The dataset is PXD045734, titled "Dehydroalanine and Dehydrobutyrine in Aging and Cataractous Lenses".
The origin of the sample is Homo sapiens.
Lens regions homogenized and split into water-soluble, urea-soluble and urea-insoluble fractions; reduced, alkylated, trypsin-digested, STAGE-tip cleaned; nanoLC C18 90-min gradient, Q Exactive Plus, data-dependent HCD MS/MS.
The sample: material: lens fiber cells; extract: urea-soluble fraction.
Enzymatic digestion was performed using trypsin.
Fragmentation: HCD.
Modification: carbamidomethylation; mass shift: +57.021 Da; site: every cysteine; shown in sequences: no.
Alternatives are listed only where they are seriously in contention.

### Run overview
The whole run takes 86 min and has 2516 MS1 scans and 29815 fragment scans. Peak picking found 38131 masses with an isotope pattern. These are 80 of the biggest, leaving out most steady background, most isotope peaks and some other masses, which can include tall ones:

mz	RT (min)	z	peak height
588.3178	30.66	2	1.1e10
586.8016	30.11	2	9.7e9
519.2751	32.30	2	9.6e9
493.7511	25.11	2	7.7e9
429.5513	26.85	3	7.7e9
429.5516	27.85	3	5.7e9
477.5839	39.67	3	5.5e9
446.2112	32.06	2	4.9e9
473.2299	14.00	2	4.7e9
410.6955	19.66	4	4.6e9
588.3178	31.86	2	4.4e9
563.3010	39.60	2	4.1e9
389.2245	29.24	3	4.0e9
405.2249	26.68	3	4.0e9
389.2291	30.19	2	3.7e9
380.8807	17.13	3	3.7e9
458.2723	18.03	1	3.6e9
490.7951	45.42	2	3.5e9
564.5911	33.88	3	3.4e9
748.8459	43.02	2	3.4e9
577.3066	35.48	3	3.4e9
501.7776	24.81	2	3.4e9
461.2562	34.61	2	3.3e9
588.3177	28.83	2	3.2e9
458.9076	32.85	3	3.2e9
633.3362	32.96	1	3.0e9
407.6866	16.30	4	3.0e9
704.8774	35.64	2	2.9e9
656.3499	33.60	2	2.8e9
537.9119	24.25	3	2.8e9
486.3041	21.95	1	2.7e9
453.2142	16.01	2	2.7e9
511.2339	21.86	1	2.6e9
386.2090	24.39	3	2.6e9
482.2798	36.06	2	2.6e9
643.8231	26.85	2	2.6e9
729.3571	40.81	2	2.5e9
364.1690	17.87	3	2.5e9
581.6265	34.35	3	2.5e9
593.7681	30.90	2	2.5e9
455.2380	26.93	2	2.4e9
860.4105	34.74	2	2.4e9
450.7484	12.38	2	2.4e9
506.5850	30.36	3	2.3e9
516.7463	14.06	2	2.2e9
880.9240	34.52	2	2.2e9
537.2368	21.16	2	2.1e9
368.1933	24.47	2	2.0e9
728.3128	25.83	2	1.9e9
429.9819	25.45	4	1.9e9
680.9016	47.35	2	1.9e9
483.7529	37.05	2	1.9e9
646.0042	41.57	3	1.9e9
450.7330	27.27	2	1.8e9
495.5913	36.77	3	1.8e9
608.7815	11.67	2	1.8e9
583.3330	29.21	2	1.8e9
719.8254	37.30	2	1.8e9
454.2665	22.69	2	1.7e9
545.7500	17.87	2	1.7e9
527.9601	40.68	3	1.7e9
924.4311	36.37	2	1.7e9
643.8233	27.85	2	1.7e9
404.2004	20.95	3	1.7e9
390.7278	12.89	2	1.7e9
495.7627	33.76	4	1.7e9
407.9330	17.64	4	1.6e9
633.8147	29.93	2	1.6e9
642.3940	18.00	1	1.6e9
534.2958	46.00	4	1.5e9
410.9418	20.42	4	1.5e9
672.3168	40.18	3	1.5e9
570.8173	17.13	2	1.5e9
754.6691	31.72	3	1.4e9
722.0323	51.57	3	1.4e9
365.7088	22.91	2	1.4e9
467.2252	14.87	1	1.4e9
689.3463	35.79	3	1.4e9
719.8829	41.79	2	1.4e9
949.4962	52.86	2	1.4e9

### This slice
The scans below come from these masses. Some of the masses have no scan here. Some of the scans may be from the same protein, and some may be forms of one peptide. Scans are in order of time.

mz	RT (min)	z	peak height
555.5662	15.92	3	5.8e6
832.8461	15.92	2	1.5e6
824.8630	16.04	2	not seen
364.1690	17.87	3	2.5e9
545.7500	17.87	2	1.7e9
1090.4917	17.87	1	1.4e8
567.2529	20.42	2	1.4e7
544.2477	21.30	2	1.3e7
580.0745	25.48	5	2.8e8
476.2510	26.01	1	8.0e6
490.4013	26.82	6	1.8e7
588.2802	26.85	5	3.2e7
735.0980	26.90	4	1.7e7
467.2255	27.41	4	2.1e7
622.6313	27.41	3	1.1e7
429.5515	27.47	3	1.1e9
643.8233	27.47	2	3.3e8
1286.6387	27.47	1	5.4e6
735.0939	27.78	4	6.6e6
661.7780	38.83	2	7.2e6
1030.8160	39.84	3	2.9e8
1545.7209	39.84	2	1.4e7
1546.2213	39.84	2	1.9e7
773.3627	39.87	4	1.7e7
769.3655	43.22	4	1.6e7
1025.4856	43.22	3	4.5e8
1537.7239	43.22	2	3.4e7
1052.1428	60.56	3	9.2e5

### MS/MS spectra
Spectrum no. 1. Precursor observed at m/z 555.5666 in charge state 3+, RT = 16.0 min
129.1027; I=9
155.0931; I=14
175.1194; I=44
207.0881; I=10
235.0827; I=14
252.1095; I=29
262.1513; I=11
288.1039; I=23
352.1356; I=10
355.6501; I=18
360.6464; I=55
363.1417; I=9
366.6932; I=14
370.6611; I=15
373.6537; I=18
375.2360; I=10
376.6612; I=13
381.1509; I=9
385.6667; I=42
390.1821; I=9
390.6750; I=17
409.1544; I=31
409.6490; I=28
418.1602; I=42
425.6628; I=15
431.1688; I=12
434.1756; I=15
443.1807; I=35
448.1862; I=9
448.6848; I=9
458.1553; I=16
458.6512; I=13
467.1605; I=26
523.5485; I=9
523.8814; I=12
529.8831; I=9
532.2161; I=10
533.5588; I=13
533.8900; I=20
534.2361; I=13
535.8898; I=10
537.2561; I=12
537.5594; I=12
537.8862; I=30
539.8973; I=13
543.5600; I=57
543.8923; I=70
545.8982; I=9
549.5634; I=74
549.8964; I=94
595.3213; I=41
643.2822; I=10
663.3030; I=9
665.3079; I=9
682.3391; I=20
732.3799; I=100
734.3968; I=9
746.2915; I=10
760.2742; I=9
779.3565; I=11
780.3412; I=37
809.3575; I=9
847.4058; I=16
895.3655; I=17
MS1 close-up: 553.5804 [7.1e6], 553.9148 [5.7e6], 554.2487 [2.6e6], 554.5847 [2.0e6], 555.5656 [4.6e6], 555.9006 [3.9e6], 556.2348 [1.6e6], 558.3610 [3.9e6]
Peaks accounted for: 175.1194 y1 | 235.0827 b2-NH3 | 252.1095 b2 | 262.1513 y2 | 363.1417 b3-H2O | 366.6932 y6++ | 375.2360 y3 | 381.1509 b3 | 390.6750 b6++ | 434.1756 y7-H2O++ | 443.1807 y7++ | 458.1553 b7-H2O++ | 458.6512 b7-NH3++ | 467.1605 b7++ | 537.2561 b4 | 549.5634 parent-H2O+++ | 549.8964 parent-NH3+++ | 595.3213 y5 | 665.3079 b5 | 732.3799 y6 | 780.3412 b6
Assignment: HNERQDDHGYISR with a calcium ion in place of two protons (+37.947 Da); the site is not settled (fairly high)

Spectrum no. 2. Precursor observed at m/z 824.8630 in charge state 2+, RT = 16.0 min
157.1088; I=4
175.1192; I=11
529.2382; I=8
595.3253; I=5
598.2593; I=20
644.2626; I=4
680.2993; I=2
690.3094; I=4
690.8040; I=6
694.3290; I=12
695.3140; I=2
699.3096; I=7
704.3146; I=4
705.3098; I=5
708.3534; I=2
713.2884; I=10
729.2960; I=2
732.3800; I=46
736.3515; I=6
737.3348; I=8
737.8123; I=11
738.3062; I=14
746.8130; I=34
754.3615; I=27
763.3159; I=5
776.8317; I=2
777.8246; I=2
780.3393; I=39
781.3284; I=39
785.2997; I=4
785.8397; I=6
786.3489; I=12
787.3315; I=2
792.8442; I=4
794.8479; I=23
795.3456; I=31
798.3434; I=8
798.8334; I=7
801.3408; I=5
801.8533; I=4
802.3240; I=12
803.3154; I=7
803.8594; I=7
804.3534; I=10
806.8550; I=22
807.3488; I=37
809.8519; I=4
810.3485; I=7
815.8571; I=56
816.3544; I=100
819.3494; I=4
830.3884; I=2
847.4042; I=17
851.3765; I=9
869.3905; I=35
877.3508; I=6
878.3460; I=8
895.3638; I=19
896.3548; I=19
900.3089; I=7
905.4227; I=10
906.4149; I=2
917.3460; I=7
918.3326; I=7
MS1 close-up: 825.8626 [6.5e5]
Peaks accounted for: 157.1088 y1-H2O | 175.1192 y1 | 529.2382 internal ERQD | 595.3253 y5 | 690.3094 y11-H2O++ | 690.8040 y11-NH3++ | 699.3096 y11++ | 729.2960 b12-NH3++ | 732.3800 y6 | 737.8123 b12++ | 763.3159 b6-NH3 | 780.3393 b6 | 815.8571 parent-H2O++ | 816.3544 parent-NH3++ | 851.3765 y7-H2O | 869.3905 y7 | 900.3089 b7-NH3 | 917.3460 b7
Assignment: HNERQDDHGYISR and a sodium ion in place of a proton (+21.982 Da), position not fixed by the fragments (low)

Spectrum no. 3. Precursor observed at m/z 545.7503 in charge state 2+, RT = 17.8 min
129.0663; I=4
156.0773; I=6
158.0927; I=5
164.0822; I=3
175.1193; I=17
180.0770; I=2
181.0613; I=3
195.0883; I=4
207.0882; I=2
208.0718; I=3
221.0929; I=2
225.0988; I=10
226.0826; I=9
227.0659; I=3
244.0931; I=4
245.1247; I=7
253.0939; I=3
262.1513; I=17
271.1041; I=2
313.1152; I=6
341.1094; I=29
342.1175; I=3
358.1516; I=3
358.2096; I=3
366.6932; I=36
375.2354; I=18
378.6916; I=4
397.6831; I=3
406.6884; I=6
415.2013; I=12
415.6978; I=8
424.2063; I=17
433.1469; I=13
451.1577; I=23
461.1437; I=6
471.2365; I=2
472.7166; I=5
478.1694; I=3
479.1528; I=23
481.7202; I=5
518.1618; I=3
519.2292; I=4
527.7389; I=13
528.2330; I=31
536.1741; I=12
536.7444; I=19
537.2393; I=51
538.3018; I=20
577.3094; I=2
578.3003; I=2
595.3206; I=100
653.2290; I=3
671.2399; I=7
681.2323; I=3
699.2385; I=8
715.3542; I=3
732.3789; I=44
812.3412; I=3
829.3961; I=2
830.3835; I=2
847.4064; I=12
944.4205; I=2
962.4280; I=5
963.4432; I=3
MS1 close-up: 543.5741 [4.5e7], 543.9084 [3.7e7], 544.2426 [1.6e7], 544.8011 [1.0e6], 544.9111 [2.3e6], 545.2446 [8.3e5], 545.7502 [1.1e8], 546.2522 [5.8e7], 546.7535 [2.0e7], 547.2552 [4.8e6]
Against scan 1, this peptide measures about 574.19 Da lighter. Shared peaks include scan 1's y1, y2, y3, y5, y6 and y6++.
Peaks accounted for: 158.0927 y1-NH3 | 175.1193 y1 | 195.0883 internal HG | 221.0929 internal GY | 225.0988 internal DH-CO | 226.0826 b2-H2O | 227.0659 b2-NH3 | 244.0931 b2 | 245.1247 y2-NH3 | 253.0939 internal DH | 262.1513 y2 | 341.1094 b3-H2O | 358.1516 internal HGY | 358.2096 y3-NH3 | 366.6932 y6++ | 375.2354 y3 | 415.2013 y7-H2O++ | 415.6978 y7-NH3++ | 424.2063 y7++ | 471.2365 internal HGYI | 472.7166 y8-H2O++ | 478.1694 b4-H2O | 479.1528 b4-NH3 | 481.7202 y8++ | 536.1741 b5-NH3 | 536.7444 parent-H2O++ | 537.2393 parent-NH3++ | 538.3018 y4 | 577.3094 y5-H2O | 595.3206 y5 | 699.2385 b6-NH3 | 715.3542 y6-NH3 | 732.3789 y6 | 829.3961 y7-H2O | 830.3835 y7-NH3 | 847.4064 y7 | 944.4205 y8-H2O | 962.4280 y8
Assignment: QDDHGYISR (high)

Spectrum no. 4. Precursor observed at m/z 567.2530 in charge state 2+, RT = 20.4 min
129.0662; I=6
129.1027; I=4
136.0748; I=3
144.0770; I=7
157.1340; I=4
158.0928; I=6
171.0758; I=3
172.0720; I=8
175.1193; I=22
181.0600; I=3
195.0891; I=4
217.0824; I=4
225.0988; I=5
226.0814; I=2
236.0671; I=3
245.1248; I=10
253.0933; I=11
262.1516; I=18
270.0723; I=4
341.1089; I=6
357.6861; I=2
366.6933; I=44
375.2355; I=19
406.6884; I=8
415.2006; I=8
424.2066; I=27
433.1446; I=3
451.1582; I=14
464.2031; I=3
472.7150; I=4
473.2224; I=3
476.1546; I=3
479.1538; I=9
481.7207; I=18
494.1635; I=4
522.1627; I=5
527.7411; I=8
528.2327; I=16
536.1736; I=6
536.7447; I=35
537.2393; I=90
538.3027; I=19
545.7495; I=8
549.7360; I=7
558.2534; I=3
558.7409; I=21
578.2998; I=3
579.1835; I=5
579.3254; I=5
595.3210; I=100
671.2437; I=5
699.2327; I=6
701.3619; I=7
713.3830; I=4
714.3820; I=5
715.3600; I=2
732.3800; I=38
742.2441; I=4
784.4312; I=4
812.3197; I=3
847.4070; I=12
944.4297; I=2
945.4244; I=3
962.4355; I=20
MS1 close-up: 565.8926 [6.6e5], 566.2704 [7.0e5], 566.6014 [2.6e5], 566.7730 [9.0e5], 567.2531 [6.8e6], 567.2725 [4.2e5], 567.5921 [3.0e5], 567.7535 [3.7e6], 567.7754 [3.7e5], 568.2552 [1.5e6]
Against scan 3, the neutral mass is about 43.01 Da heavier. The peaks in common include scan 3's y4, y5, y6, y6++, y7, y7++, y8 and y8++.
Peaks accounted for: 136.0748 immonium Y | 144.0770 a1 | 158.0928 y1-NH3 | 172.0720 b1 | 175.1193 y1 | 195.0891 internal HG | 225.0988 internal DH-CO | 245.1248 y2-NH3 | 253.0933 internal DH | 262.1516 y2 | 270.0723 b2-NH3 | 357.6861 y6-H2O++ | 366.6933 y6++ | 375.2355 y3 | 415.2006 y7-H2O++ | 424.2066 y7++ | 472.7150 y8-H2O++ | 481.7207 y8++ | 522.1627 b4-NH3 | 538.3027 y4 | 558.2534 parent-H2O++ | 558.7409 parent-NH3++ | 578.2998 y5-NH3 | 579.1835 b5-NH3 | 595.3210 y5 | 715.3600 y6-NH3 | 732.3800 y6 | 742.2441 b6-NH3 | 847.4070 y7 | 944.4297 y8-H2O | 962.4355 y8
Assignment: [+43.0058]-QDDHGYISR (medium)

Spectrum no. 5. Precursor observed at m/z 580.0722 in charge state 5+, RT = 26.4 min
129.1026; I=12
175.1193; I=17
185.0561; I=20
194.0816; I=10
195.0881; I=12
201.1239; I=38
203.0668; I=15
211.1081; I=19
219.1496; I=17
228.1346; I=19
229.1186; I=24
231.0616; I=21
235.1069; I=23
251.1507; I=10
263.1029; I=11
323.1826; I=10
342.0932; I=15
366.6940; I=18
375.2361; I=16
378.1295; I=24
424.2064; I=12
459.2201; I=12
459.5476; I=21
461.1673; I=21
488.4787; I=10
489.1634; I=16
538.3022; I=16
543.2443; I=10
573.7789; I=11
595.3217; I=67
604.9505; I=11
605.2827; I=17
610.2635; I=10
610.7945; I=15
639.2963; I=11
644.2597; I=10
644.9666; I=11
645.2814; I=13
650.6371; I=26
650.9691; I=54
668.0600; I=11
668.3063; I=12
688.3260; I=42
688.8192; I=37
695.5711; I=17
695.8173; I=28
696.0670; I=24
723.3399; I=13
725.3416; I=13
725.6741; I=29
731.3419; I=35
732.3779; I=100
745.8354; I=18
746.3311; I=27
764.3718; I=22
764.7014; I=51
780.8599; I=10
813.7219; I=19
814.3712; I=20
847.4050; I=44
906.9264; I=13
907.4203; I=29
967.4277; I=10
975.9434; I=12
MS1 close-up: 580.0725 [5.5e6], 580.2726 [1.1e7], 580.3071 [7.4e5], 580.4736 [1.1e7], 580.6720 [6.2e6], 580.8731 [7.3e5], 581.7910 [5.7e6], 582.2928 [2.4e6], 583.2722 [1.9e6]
Relative to scan 3, this peptide measures about 1805.84 Da heavier. Shared peaks include that scan's y1, y3, y4, y5, y6, y6++, y7 and y7++.
Peaks accounted for: 175.1193 y1 | 195.0881 internal HG | 201.1239 internal IS | 203.0668 internal DD-CO | 211.1081 b2-NH3 | 228.1346 b2 | 229.1186 internal VE | 231.0616 internal DD | 235.1069 internal DF-CO | 251.1507 internal IH | 263.1029 internal DF | 323.1826 internal HGK | 366.6940 y6++ | 375.2361 y3 | 378.1295 internal DDF | 424.2064 y7++ | 459.5476 y11+++ | 538.3022 y4 | 595.3217 y5 | 605.2827 y15+++ | 650.9691 y16+++ | 688.8192 y11++ | 732.3779 y6 | 746.3311 y12++ | 764.7014 y19+++ | 813.7219 y20+++ | 847.4050 y7 | 907.4203 y15++ | 967.4277 y16-NH3++ | 975.9434 y16++
Assignment: VQDDFVEIHGKHN[+0.9840]ERQ[+0.9840]DDHGYISR (low); or VQ[+0.9840]DDFVEIHGKHN[+0.9840]ERQDDHGYISR (very low); or VQDDFVEIHGKHNERQ[+0.9840]DDHGYISR via the M+1 peak (very low)

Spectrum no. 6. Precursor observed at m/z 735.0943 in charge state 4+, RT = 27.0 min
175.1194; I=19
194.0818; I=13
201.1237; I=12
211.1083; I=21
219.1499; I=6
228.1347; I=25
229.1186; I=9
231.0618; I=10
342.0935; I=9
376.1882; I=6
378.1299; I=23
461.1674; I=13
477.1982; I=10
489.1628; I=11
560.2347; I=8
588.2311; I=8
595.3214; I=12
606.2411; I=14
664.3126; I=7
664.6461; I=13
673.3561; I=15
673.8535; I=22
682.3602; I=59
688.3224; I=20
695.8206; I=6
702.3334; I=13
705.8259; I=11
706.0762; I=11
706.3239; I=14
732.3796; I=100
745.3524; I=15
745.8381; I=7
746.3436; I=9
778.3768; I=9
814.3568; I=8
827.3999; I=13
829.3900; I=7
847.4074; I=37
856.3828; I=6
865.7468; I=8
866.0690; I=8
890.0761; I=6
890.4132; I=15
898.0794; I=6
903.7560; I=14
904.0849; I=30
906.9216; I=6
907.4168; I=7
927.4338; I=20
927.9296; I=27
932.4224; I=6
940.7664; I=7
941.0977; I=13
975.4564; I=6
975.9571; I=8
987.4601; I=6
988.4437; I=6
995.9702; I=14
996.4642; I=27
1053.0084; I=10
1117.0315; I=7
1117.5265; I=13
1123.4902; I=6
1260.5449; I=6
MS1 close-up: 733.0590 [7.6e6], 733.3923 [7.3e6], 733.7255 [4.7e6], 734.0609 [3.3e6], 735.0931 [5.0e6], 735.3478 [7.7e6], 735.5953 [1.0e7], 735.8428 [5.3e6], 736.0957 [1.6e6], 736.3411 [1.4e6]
Relative to scan 3, the neutral mass is about 1846.86 Da heavier. Shared peaks include that scan's y1, y5, y6 and y7.
Peaks accounted for: 175.1194 y1 | 201.1237 internal IS | 211.1083 b2-NH3 | 228.1347 b2 | 229.1186 internal VE | 231.0618 internal DD | 376.1882 internal FVE | 378.1299 internal DDF | 477.1982 internal DDFV | 588.2311 b5-NH3 | 595.3214 y5 | 664.6461 y16+++ | 688.3224 y11++ | 702.3334 y17+++ | 732.3796 y6 | 778.3768 y19+++ | 827.3999 y20+++ | 829.3900 y7-H2O | 847.4074 y7 | 865.7468 y21+++ | 890.4132 y14-H2O++ | 904.0849 y22+++ | 927.9296 y15++ | 987.4601 y16-H2O++ | 996.4642 y16++ | 1053.0084 y17++ | 1117.5265 y18++
Assignment: VQDDFVEIHGK[+43.0058]HNERQDDHGYISR (fairly high)

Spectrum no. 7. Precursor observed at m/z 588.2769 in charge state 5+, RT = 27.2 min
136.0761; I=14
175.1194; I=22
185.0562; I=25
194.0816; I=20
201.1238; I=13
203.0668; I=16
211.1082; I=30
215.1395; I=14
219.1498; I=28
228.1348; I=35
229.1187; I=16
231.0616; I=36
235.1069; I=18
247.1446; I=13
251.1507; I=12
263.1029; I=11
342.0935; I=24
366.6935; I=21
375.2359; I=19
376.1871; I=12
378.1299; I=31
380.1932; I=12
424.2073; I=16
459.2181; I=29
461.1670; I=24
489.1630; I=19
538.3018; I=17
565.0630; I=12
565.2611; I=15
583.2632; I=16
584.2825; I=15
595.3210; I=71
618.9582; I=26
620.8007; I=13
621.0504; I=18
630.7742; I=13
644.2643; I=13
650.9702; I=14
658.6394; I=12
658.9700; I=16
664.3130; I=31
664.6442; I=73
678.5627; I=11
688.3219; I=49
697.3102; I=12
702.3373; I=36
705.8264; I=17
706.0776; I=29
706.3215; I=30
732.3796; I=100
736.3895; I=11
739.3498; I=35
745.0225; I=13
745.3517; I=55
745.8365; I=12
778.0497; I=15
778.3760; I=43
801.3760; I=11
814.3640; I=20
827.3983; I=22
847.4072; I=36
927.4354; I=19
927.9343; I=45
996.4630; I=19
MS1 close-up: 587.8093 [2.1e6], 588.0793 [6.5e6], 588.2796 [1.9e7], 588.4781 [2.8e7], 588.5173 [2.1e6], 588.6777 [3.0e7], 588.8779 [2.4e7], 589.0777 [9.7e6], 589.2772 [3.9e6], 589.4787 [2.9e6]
Same neutral mass as scan 6, in a different charge state and at about the same time. The peaks in common include scan 6's y7, y11++, y15++, y16++, y16+++, y17+++, y19+++ and y20+++.
Peaks accounted for: 136.0761 immonium Y | 175.1194 y1 | 201.1238 internal IS | 203.0668 internal DD-CO | 211.1082 b2-NH3 | 219.1498 internal FV-CO | 228.1348 b2 | 229.1187 internal VE | 231.0616 internal DD | 235.1069 internal DF-CO | 247.1446 internal FV | 251.1507 internal IH | 263.1029 internal DF | 366.6935 y6++ | 375.2359 y3 | 376.1871 internal FVE | 378.1299 internal DDF | 380.1932 internal EIH | 424.2073 y7++ | 459.2181 y11+++ | 538.3018 y4 | 595.3210 y5 | 618.9582 y15+++ | 664.6442 y16+++ | 688.3219 y11++ | 702.3373 y17+++ | 732.3796 y6 | 778.3760 y19+++ | 827.3983 y20+++ | 847.4072 y7 | 927.9343 y15++ | 996.4630 y16++
Assignment: VQDDFVEIHGK[+43.0058]HNERQDDHGYISR (fairly high)

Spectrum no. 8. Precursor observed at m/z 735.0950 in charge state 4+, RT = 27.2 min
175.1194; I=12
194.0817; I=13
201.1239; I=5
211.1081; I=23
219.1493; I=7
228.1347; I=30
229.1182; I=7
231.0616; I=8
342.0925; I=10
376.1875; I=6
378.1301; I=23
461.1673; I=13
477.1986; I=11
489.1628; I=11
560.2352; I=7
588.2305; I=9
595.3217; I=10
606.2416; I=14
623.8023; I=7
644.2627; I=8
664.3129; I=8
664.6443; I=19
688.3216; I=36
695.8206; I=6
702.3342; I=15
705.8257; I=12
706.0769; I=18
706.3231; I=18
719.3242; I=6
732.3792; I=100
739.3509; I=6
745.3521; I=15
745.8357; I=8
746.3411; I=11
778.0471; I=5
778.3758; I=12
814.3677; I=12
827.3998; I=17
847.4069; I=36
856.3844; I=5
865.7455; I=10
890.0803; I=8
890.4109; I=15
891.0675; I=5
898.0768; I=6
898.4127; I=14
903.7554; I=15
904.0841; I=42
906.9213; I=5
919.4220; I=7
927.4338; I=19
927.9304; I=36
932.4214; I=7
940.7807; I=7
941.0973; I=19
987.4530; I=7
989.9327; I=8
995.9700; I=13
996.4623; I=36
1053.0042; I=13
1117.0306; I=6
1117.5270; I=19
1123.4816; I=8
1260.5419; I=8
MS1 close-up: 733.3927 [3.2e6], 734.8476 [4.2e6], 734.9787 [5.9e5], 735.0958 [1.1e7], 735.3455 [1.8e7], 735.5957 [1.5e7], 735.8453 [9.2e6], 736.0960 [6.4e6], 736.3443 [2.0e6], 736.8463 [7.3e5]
Same neutral mass as scan 7, in a different charge state and at about the same time. Recurring here: that scan's y7, y11++, y15++, y16++, y16+++, y17+++, y19+++ and y20+++.
Peaks accounted for: 175.1194 y1 | 201.1239 internal IS | 211.1081 b2-NH3 | 228.1347 b2 | 229.1182 internal VE | 231.0616 internal DD | 376.1875 internal FVE | 378.1301 internal DDF | 477.1986 internal DDFV | 588.2305 b5-NH3 | 595.3217 y5 | 623.8023 y10++ | 664.6443 y16+++ | 688.3216 y11++ | 702.3342 y17+++ | 732.3792 y6 | 778.3758 y19+++ | 827.3998 y20+++ | 847.4069 y7 | 865.7455 y21+++ | 890.4109 y14-H2O++ | 904.0841 y22+++ | 919.4220 y15-NH3++ | 927.9304 y15++ | 987.4530 y16-H2O++ | 996.4623 y16++ | 1053.0042 y17++ | 1117.5270 y18++
Assignment: VQDDFVEIHGK[+43.0058]HNERQDDHGYISR (fairly high)

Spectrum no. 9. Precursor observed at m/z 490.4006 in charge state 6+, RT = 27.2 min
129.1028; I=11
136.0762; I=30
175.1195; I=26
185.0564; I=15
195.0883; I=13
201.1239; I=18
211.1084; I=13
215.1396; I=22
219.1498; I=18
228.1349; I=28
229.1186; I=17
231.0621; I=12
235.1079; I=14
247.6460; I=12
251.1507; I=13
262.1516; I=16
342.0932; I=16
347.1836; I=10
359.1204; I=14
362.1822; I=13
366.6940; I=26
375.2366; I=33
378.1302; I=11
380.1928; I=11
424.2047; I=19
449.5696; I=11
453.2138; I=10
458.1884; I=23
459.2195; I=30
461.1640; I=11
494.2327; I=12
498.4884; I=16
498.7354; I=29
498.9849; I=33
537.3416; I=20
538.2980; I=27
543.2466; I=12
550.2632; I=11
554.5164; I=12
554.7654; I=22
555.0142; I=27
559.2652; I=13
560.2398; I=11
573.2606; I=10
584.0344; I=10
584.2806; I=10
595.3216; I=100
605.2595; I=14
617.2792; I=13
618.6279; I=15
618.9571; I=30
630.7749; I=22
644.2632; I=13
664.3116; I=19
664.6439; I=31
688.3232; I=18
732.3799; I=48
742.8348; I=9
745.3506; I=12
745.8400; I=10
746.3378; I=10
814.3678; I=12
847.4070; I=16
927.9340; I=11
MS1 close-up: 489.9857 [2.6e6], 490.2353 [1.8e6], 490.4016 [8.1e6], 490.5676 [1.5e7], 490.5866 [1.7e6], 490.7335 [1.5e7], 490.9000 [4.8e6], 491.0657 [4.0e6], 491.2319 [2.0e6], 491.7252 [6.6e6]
Same neutral mass as scan 8, in a different charge state and at about the same time. Recurring here: scan 8's b2, y1, y5, y6, y7, y11++, y15++ and y16+++.
Peaks accounted for: 136.0762 immonium Y | 175.1195 y1 | 195.0883 internal HG | 201.1239 internal IS | 211.1084 b2-NH3 | 228.1349 b2 | 229.1186 internal VE | 231.0621 internal DD | 251.1507 internal IH | 262.1516 y2 | 359.1204 internal QDD | 362.1822 internal EIH-H2O | 366.6940 y6++ | 375.2366 y3 | 378.1302 internal DDF | 380.1928 internal EIH | 424.2047 y7++ | 458.1884 b4 | 459.2195 y11+++ | 538.2980 y4 | 595.3216 y5 | 605.2595 b5 | 618.9571 y15+++ | 664.6439 y16+++ | 688.3232 y11++ | 732.3799 y6 | 745.3506 y12++ | 847.4070 y7 | 927.9340 y15++
Assignment: VQDDFVEIHGK[+43.0058]HNERQDDHGYISR (fairly high)

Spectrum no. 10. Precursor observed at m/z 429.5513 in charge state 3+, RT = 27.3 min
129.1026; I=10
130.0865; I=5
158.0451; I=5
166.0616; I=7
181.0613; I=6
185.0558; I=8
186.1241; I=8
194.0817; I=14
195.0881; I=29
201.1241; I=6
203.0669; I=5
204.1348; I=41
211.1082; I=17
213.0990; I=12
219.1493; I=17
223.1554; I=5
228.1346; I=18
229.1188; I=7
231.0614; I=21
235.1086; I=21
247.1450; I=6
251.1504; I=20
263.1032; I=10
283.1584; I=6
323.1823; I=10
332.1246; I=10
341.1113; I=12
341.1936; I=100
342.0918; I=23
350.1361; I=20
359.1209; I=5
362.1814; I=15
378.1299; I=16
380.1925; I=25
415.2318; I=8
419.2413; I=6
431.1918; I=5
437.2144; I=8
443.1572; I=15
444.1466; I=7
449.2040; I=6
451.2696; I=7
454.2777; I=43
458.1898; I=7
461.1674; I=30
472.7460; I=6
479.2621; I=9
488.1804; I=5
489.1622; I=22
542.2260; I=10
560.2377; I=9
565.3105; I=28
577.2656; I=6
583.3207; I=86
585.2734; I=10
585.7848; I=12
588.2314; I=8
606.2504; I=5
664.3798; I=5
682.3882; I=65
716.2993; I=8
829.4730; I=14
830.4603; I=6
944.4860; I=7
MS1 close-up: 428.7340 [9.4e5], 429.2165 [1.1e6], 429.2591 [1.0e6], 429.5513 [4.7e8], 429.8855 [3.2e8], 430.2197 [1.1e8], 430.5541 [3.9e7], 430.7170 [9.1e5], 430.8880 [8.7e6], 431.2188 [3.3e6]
Peaks accounted for: 129.1026 y1-H2O | 130.0865 y1-NH3 | 186.1241 y2-H2O | 195.0881 internal HG | 201.1241 internal VE-CO | 203.0669 internal DD-CO | 204.1348 y2 | 211.1082 b2-NH3 | 219.1493 internal FV-CO | 223.1554 internal IH-CO | 228.1346 b2 | 229.1188 internal VE | 231.0614 internal DD | 235.1086 internal DF-CO | 247.1450 internal FV | 251.1504 internal IH | 263.1032 internal DF | 283.1584 y5-H2O++ | 323.1823 y3-H2O | 341.1936 y3 | 359.1209 internal QDD | 362.1814 internal EIH-H2O | 378.1299 internal DDF | 380.1925 internal EIH | 415.2318 y7++ | 437.2144 internal EIHG | 454.2777 y4 | 458.1898 b4 | 472.7460 y8++ | 479.2621 internal VEIH | 565.3105 y5-H2O | 583.3207 y5 | 588.2314 b5-NH3 | 664.3798 y6-H2O | 682.3882 y6 | 944.4860 y8
Assignment: VQDDFVEIHGK (high)

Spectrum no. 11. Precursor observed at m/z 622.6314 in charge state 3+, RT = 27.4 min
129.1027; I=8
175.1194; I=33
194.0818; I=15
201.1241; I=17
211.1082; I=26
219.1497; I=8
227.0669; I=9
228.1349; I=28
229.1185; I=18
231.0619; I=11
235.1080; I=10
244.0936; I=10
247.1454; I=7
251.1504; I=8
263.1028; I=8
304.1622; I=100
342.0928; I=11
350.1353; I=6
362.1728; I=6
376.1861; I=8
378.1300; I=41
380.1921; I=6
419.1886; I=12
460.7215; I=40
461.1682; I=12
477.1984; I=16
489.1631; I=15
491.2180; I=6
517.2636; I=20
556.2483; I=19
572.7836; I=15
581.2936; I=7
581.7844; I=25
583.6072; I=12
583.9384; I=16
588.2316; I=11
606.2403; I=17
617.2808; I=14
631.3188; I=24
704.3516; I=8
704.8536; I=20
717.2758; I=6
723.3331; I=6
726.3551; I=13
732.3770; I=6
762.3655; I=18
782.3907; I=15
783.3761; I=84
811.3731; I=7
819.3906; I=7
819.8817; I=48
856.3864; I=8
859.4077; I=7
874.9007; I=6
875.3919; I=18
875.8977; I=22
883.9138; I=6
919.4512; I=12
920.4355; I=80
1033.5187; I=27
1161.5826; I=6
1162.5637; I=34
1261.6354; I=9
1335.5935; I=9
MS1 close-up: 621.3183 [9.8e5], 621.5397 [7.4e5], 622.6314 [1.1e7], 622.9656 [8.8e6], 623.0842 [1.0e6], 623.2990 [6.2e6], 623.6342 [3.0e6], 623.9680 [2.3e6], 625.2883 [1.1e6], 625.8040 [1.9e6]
Relative to scan 6, the neutral mass is about 1071.48 Da lighter. Recurring here: scan 6's b2 and y1. Moved by the same mass, divided by the ion's charge: scan 6's y16++ to 460.7215 (y7++ here), y17++ to 517.2636 (y8++ here), y18++ to 581.7844 (y9++ here).
Peaks accounted for: 175.1194 y1 | 201.1241 internal VE-CO | 211.1082 b2-NH3 | 228.1349 b2 | 229.1185 internal VE | 235.1080 internal DF-CO | 251.1504 internal IH | 263.1028 internal DF | 304.1622 y2 | 376.1861 internal FVE | 378.1300 internal DDF | 380.1921 internal EIH | 460.7215 y7++ | 517.2636 y8++ | 572.7836 y9-H2O++ | 581.7844 y9++ | 588.2316 b5-NH3 | 631.3188 y10++ | 704.8536 y11++ | 726.3551 y5 | 762.3655 y12++ | 783.3761 y6 | 811.3731 y13-NH3++ | 819.8817 y13++ | 874.9007 y14-H2O++ | 875.3919 y14-NH3++ | 875.8977 y14-NH3++ isotope | 883.9138 y14++ | 920.4355 y7 | 1033.5187 y8 | 1162.5637 y9 | 1261.6354 y10
Assignment: VQDDFVEIHGK[+43.0058]HNER (fairly high)

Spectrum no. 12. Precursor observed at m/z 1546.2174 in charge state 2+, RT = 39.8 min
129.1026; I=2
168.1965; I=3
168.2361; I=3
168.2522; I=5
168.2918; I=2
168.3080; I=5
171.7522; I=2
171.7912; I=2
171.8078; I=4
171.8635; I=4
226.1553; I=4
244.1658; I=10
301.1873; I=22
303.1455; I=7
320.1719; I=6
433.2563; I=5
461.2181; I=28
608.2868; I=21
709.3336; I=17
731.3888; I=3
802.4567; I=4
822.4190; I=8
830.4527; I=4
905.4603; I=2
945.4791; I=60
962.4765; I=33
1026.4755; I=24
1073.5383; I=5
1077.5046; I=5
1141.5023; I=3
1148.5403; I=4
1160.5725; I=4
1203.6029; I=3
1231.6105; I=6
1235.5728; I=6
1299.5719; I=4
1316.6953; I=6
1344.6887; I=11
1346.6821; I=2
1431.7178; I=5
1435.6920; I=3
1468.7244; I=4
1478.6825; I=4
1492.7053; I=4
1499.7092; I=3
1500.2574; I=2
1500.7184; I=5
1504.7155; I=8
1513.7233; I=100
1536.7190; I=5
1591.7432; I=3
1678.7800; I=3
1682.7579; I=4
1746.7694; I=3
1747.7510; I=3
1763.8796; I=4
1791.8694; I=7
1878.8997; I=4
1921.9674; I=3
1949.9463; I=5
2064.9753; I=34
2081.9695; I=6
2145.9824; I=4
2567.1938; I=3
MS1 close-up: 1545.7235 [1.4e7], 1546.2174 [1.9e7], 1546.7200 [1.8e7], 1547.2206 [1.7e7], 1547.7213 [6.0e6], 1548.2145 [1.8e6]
Peaks accounted for: 129.1026 y1-H2O | 226.1553 y2-H2O | 244.1658 y2 | 301.1873 y3 | 303.1455 b2-NH3 | 320.1719 b2 | 433.2563 b3 | 461.2181 y4 | 608.2868 y5 | 709.3336 y6 | 731.3888 b6 | 802.4567 a7 | 822.4190 y7 | 830.4527 b7 | 905.4603 y8-CH4SO | 945.4791 b8 | 962.4765 y9-CH4SO | 1026.4755 y9 | 1073.5383 b9 | 1077.5046 y10-CH4SO | 1141.5023 y10 | 1148.5403 y11-CH4SO | 1160.5725 b10 | 1231.6105 b11 | 1235.5728 y12-CH4SO | 1299.5719 y12 | 1316.6953 a12 | 1344.6887 b12 | 1431.7178 b13 | 1435.6920 y14-CH4SO | 1513.7233 parent-CH4SO++ | 1536.7190 parent-H2O++ | 1591.7432 b14 | 1678.7800 b15 | 1682.7579 y16-CH4SO | 1763.8796 a16 | 1791.8694 b16 | 1878.8997 b17 | 1949.9463 b18 | 2064.9753 b19 | 2081.9695 y20-CH4SO
Assignment: YRLPSNVDQSALSCSLSADGM[+15.9949]LTFCGPK via the M+1 peak (high)

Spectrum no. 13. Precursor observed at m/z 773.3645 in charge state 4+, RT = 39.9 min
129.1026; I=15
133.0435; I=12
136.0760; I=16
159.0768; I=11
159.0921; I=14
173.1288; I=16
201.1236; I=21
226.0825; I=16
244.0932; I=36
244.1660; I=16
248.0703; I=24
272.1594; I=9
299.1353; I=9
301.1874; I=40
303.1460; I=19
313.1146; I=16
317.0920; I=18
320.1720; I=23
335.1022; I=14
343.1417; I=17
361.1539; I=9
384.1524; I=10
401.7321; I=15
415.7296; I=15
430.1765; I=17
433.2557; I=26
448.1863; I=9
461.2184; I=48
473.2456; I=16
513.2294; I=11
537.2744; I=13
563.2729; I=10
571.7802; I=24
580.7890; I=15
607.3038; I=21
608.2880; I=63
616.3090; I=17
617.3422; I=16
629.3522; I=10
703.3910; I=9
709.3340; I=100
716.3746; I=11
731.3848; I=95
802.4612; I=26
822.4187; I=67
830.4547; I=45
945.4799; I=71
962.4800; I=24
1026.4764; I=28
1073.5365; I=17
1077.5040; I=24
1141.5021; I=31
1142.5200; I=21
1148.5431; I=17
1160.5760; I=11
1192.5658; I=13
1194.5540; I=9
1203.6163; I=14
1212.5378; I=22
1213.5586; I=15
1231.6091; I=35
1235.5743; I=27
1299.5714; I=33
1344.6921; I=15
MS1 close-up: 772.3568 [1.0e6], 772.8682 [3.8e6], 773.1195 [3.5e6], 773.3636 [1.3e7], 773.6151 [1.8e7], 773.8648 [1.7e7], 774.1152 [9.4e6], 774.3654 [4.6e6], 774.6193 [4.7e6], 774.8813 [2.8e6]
Peaks accounted for: 129.1026 y1-H2O | 133.0435 immonium C(cam) | 136.0760 immonium Y | 159.0768 internal SA | 173.1288 internal LS-CO | 201.1236 internal LS | 244.0932 internal DQ | 244.1660 y2 | 248.0703 internal SC | 272.1594 internal SAL | 299.1353 internal PSN | 301.1874 y3 | 303.1460 b2-NH3 | 317.0920 internal SCS-H2O | 320.1720 b2 | 335.1022 internal SCS | 343.1417 internal LSC-H2O | 361.1539 internal LSC | 415.7296 b7++ | 433.2557 b3 | 448.1863 internal LSCS | 461.2184 y4 | 473.2456 b8++ | 513.2294 internal PSNVD | 537.2744 b9++ | 571.7802 b10-H2O++ | 580.7890 b10++ | 607.3038 b11-H2O++ | 608.2880 y5 | 616.3090 b11++ | 617.3422 b5 | 703.3910 a6 | 709.3340 y6 | 731.3848 b6 | 802.4612 a7 | 822.4187 y7 | 830.4547 b7 | 945.4799 b8 | 962.4800 y9-CH4SO | 1026.4764 y9 | 1073.5365 b9 | 1077.5040 y10-CH4SO | 1141.5021 y10 | 1148.5431 y11-CH4SO | 1160.5760 b10 | 1203.6163 a11 | 1212.5378 y11 | 1231.6091 b11 | 1235.5743 y12-CH4SO | 1299.5714 y12 | 1344.6921 b12
Assignment: YRLPSNVDQSALSCSLSADGM[+15.9949]LTFCGPK (high)

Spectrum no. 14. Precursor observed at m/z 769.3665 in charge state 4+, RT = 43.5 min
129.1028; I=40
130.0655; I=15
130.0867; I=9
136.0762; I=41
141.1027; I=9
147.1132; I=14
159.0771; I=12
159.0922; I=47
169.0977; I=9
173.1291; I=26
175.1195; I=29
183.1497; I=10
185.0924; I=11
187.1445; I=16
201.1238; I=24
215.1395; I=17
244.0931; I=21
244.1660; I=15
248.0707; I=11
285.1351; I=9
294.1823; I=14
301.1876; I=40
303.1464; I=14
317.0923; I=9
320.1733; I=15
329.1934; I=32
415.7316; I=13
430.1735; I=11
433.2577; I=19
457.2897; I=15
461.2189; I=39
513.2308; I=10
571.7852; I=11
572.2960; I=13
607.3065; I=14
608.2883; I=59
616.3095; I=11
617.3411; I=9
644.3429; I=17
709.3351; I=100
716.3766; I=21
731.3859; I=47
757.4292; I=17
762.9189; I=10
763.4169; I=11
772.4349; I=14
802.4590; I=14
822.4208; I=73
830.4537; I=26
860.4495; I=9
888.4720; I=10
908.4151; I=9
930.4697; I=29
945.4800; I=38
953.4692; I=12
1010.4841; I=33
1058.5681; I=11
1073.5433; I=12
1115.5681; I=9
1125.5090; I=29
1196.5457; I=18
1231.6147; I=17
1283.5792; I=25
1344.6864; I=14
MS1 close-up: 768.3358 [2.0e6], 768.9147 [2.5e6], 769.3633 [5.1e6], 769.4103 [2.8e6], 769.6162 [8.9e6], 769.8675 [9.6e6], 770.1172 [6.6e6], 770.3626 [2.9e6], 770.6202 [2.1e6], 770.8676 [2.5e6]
Relative to scan 13, the neutral mass is about 15.99 Da lighter. Recurring here: that scan's b11++, b12, y2, y3, y4, y5, y6 and y7. Moved by the same mass: that scan's y9 to 1010.4841, y10 to 1125.5090, y11 to 1196.5457, y12 to 1283.5792.
Peaks accounted for: 129.1028 y1-H2O | 130.0867 y1-NH3 | 136.0762 immonium Y | 147.1132 y1 | 159.0771 internal SA | 173.1291 internal LS-CO | 185.0924 internal PS | 187.1445 internal LT-CO | 201.1238 internal LS | 215.1395 internal LT | 244.0931 internal DQ | 244.1660 y2 | 248.0707 internal SC | 301.1876 y3 | 303.1464 b2-NH3 | 320.1733 b2 | 415.7316 b7++ | 433.2577 b3 | 461.2189 y4 | 513.2308 internal PSNVD | 571.7852 b10-H2O++ | 607.3065 b11-H2O++ | 608.2883 y5 | 616.3095 b11++ | 617.3411 b5 | 709.3351 y6 | 731.3859 b6 | 802.4590 a7 | 822.4208 y7 | 830.4537 b7 | 945.4800 b8 | 953.4692 y8 | 1010.4841 y9 | 1073.5433 b9 | 1125.5090 y10 | 1196.5457 y11 | 1231.6147 b11 | 1283.5792 y12 | 1344.6864 b12
Assignment: YRLPSNVDQSALSCSLSADGMLTFCGPK (high)

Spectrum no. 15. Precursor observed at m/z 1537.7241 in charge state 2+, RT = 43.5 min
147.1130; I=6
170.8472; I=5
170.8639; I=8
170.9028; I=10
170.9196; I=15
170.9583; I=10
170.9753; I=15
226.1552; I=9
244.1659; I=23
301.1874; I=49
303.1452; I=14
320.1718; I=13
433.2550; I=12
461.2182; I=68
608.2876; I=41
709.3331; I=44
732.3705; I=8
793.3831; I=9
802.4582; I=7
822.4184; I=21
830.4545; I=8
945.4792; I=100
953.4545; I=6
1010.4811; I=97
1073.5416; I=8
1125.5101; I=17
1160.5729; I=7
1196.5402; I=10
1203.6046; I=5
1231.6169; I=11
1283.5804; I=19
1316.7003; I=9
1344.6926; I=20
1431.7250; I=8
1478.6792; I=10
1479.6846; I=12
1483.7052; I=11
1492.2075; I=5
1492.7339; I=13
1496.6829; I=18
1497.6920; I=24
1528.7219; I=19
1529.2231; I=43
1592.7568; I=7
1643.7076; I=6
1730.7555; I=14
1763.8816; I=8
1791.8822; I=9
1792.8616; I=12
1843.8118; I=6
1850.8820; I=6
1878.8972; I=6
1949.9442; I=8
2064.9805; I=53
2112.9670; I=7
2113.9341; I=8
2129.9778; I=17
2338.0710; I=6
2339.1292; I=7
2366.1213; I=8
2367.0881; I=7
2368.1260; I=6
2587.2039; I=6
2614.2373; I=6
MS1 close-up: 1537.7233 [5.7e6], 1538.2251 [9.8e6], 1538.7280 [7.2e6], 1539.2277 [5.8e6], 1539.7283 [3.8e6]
The same neutral mass as scan 14, in a different charge state and at about the same time. Shared peaks include scan 14's y5, y6, y7, y8, y9, y10, y11 and y12.
Peaks accounted for: 147.1130 y1 | 226.1552 y2-H2O | 244.1659 y2 | 301.1874 y3 | 303.1452 b2-NH3 | 320.1718 b2 | 433.2550 b3 | 461.2182 y4 | 608.2876 y5 | 709.3331 y6 | 802.4582 a7 | 822.4184 y7 | 830.4545 b7 | 945.4792 b8 | 953.4545 y8 | 1010.4811 y9 | 1073.5416 b9 | 1125.5101 y10 | 1160.5729 b10 | 1196.5402 y11 | 1231.6169 b11 | 1283.5804 y12 | 1316.7003 a12 | 1344.6926 b12 | 1431.7250 b13 | 1483.7052 y14 | 1528.7219 parent-H2O++ | 1529.2231 parent-NH3++ | 1643.7076 y15 | 1730.7555 y16 | 1763.8816 a16 | 1791.8822 b16 | 1878.8972 b17 | 1949.9442 b18 | 2064.9805 b19 | 2112.9670 y20-NH3 | 2129.9778 y20 | 2366.1213 b22 | 2614.2373 b24
Assignment: YRLPSNVDQSALSCSLSADGMLTFCGPK (high)

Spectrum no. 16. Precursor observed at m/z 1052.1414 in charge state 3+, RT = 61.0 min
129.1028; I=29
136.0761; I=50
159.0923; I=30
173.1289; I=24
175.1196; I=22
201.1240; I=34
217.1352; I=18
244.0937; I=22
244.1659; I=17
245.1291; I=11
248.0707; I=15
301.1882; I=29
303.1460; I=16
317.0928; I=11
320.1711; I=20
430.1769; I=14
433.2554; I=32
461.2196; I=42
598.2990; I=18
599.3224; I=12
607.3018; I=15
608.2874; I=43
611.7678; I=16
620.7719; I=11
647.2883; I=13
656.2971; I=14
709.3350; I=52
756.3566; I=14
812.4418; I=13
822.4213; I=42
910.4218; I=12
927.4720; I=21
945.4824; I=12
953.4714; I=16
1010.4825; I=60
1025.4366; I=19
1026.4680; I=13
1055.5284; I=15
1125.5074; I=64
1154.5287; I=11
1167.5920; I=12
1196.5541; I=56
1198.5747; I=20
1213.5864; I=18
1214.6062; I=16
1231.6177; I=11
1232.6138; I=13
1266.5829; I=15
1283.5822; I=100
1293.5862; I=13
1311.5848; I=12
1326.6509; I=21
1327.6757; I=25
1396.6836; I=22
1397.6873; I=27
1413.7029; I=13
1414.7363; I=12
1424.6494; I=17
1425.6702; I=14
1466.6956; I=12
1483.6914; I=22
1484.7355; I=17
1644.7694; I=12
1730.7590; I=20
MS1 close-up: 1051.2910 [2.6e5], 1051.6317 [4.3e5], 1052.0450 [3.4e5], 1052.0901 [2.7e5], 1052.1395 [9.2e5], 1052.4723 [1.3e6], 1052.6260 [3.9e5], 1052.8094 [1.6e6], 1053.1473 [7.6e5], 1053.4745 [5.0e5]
Against scan 14, this peptide measures about 79.97 Da heavier. Recurring here: that scan's y5, y6, y7, y8, y9, y10, y11 and y12. Shifted by that mass, divided by the ion's charge: that scan's b7 to 910.4218, b8 to 1025.4366, b11 to 1311.5848, b11++ to 656.2971, b12 to 1424.6494.
Peaks accounted for: 129.1028 y1-H2O | 136.0761 immonium Y | 173.1289 internal LS-CO | 201.1240 internal LS | 217.1352 b3++ | 244.0937 internal DQ | 244.1659 y2 | 248.0707 internal SC | 301.1882 y3 | 303.1460 b2-NH3 | 320.1711 b2 | 433.2554 b3 | 461.2196 y4 | 599.3224 b5-H3PO4 | 607.3018 b11-H3PO4++ | 608.2874 y5 | 611.7678 b10-H2O++ | 620.7719 b10++ | 647.2883 b11-H2O++ | 656.2971 b11++ | 709.3350 y6 | 756.3566 b13++ | 812.4418 b7-H3PO4 | 822.4213 y7 | 910.4218 b7 | 927.4720 b8-H3PO4 | 953.4714 y8 | 1010.4825 y9 | 1025.4366 b8 | 1055.5284 b9-H3PO4 | 1125.5074 y10 | 1196.5541 y11 | 1213.5864 b11-H3PO4 | 1283.5822 y12 | 1293.5862 b11-H2O | 1311.5848 b11 | 1396.6836 y13 | 1397.6873 y13 isotope | 1413.7029 b13-H3PO4 | 1424.6494 b12 | 1483.6914 y14 | 1730.7590 y16
Assignment: YRLPS[+79.9663]NVDQSALSCSLSADGMLTFCGPK (high)

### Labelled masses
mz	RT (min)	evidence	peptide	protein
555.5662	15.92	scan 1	HNERQDDHGYISR plus a calcium ion in place of two protons (+37.947 Da), site not determined	CRYAA
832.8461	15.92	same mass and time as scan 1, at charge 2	HNERQDDHGYISR plus a calcium ion in place of two protons (+37.947 Da), site not determined	CRYAA
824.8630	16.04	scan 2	HNERQDDHGYISR plus a sodium ion in place of a proton (+21.982 Da), site not determined (only a guess)	CRYAA, if the peptide is right
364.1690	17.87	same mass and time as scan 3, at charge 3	QDDHGYISR	CRYAA
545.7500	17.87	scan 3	QDDHGYISR	CRYAA
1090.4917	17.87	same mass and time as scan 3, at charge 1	QDDHGYISR	CRYAA
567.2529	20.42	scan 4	[+43.0058]-QDDHGYISR (uncertain)	CRYAA, if the peptide is right
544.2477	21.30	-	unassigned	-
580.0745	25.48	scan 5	VQDDFVEIHGKHN[+0.9840]ERQ[+0.9840]DDHGYISR (modification uncertain)	CRYAA
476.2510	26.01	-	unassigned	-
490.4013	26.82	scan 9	VQDDFVEIHGK[+43.0058]HNERQDDHGYISR	CRYAA
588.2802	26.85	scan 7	VQDDFVEIHGK[+43.0058]HNERQDDHGYISR	CRYAA
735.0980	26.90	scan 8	VQDDFVEIHGK[+43.0058]HNERQDDHGYISR	CRYAA
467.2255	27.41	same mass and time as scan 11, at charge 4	VQDDFVEIHGK[+43.0058]HNER	CRYAA
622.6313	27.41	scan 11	VQDDFVEIHGK[+43.0058]HNER	CRYAA
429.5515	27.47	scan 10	VQDDFVEIHGK	CRYAA
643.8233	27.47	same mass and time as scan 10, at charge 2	VQDDFVEIHGK	CRYAA
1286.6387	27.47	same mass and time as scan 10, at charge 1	VQDDFVEIHGK	CRYAA
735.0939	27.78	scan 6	VQDDFVEIHGK[+43.0058]HNERQDDHGYISR	CRYAA
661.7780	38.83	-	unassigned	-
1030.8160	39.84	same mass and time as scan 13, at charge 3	YRLPSNVDQSALSCSLSADGM[+15.9949]LTFCGPK	CRYAA
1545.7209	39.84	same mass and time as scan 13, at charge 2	YRLPSNVDQSALSCSLSADGM[+15.9949]LTFCGPK	CRYAA
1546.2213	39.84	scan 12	YRLPSNVDQSALSCSLSADGM[+15.9949]LTFCGPK via the M+1 peak	CRYAA
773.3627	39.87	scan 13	YRLPSNVDQSALSCSLSADGM[+15.9949]LTFCGPK	CRYAA
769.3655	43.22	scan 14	YRLPSNVDQSALSCSLSADGMLTFCGPK	CRYAA
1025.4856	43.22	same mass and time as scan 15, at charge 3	YRLPSNVDQSALSCSLSADGMLTFCGPK	CRYAA
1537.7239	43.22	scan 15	YRLPSNVDQSALSCSLSADGMLTFCGPK	CRYAA
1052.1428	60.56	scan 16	YRLPS[+79.9663]NVDQSALSCSLSADGMLTFCGPK	CRYAA

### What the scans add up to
- Scans 1, 3, 5, 6, 7, 8, 9, 10, 11, 12, 13, 14, 15 and 16: 6 peptides of Alpha-crystallin A chain (CRYAA, P02489). These scans cover residues 89-112 and 118-145 of its 173 residues. Scans 2 and 4 may belong here too.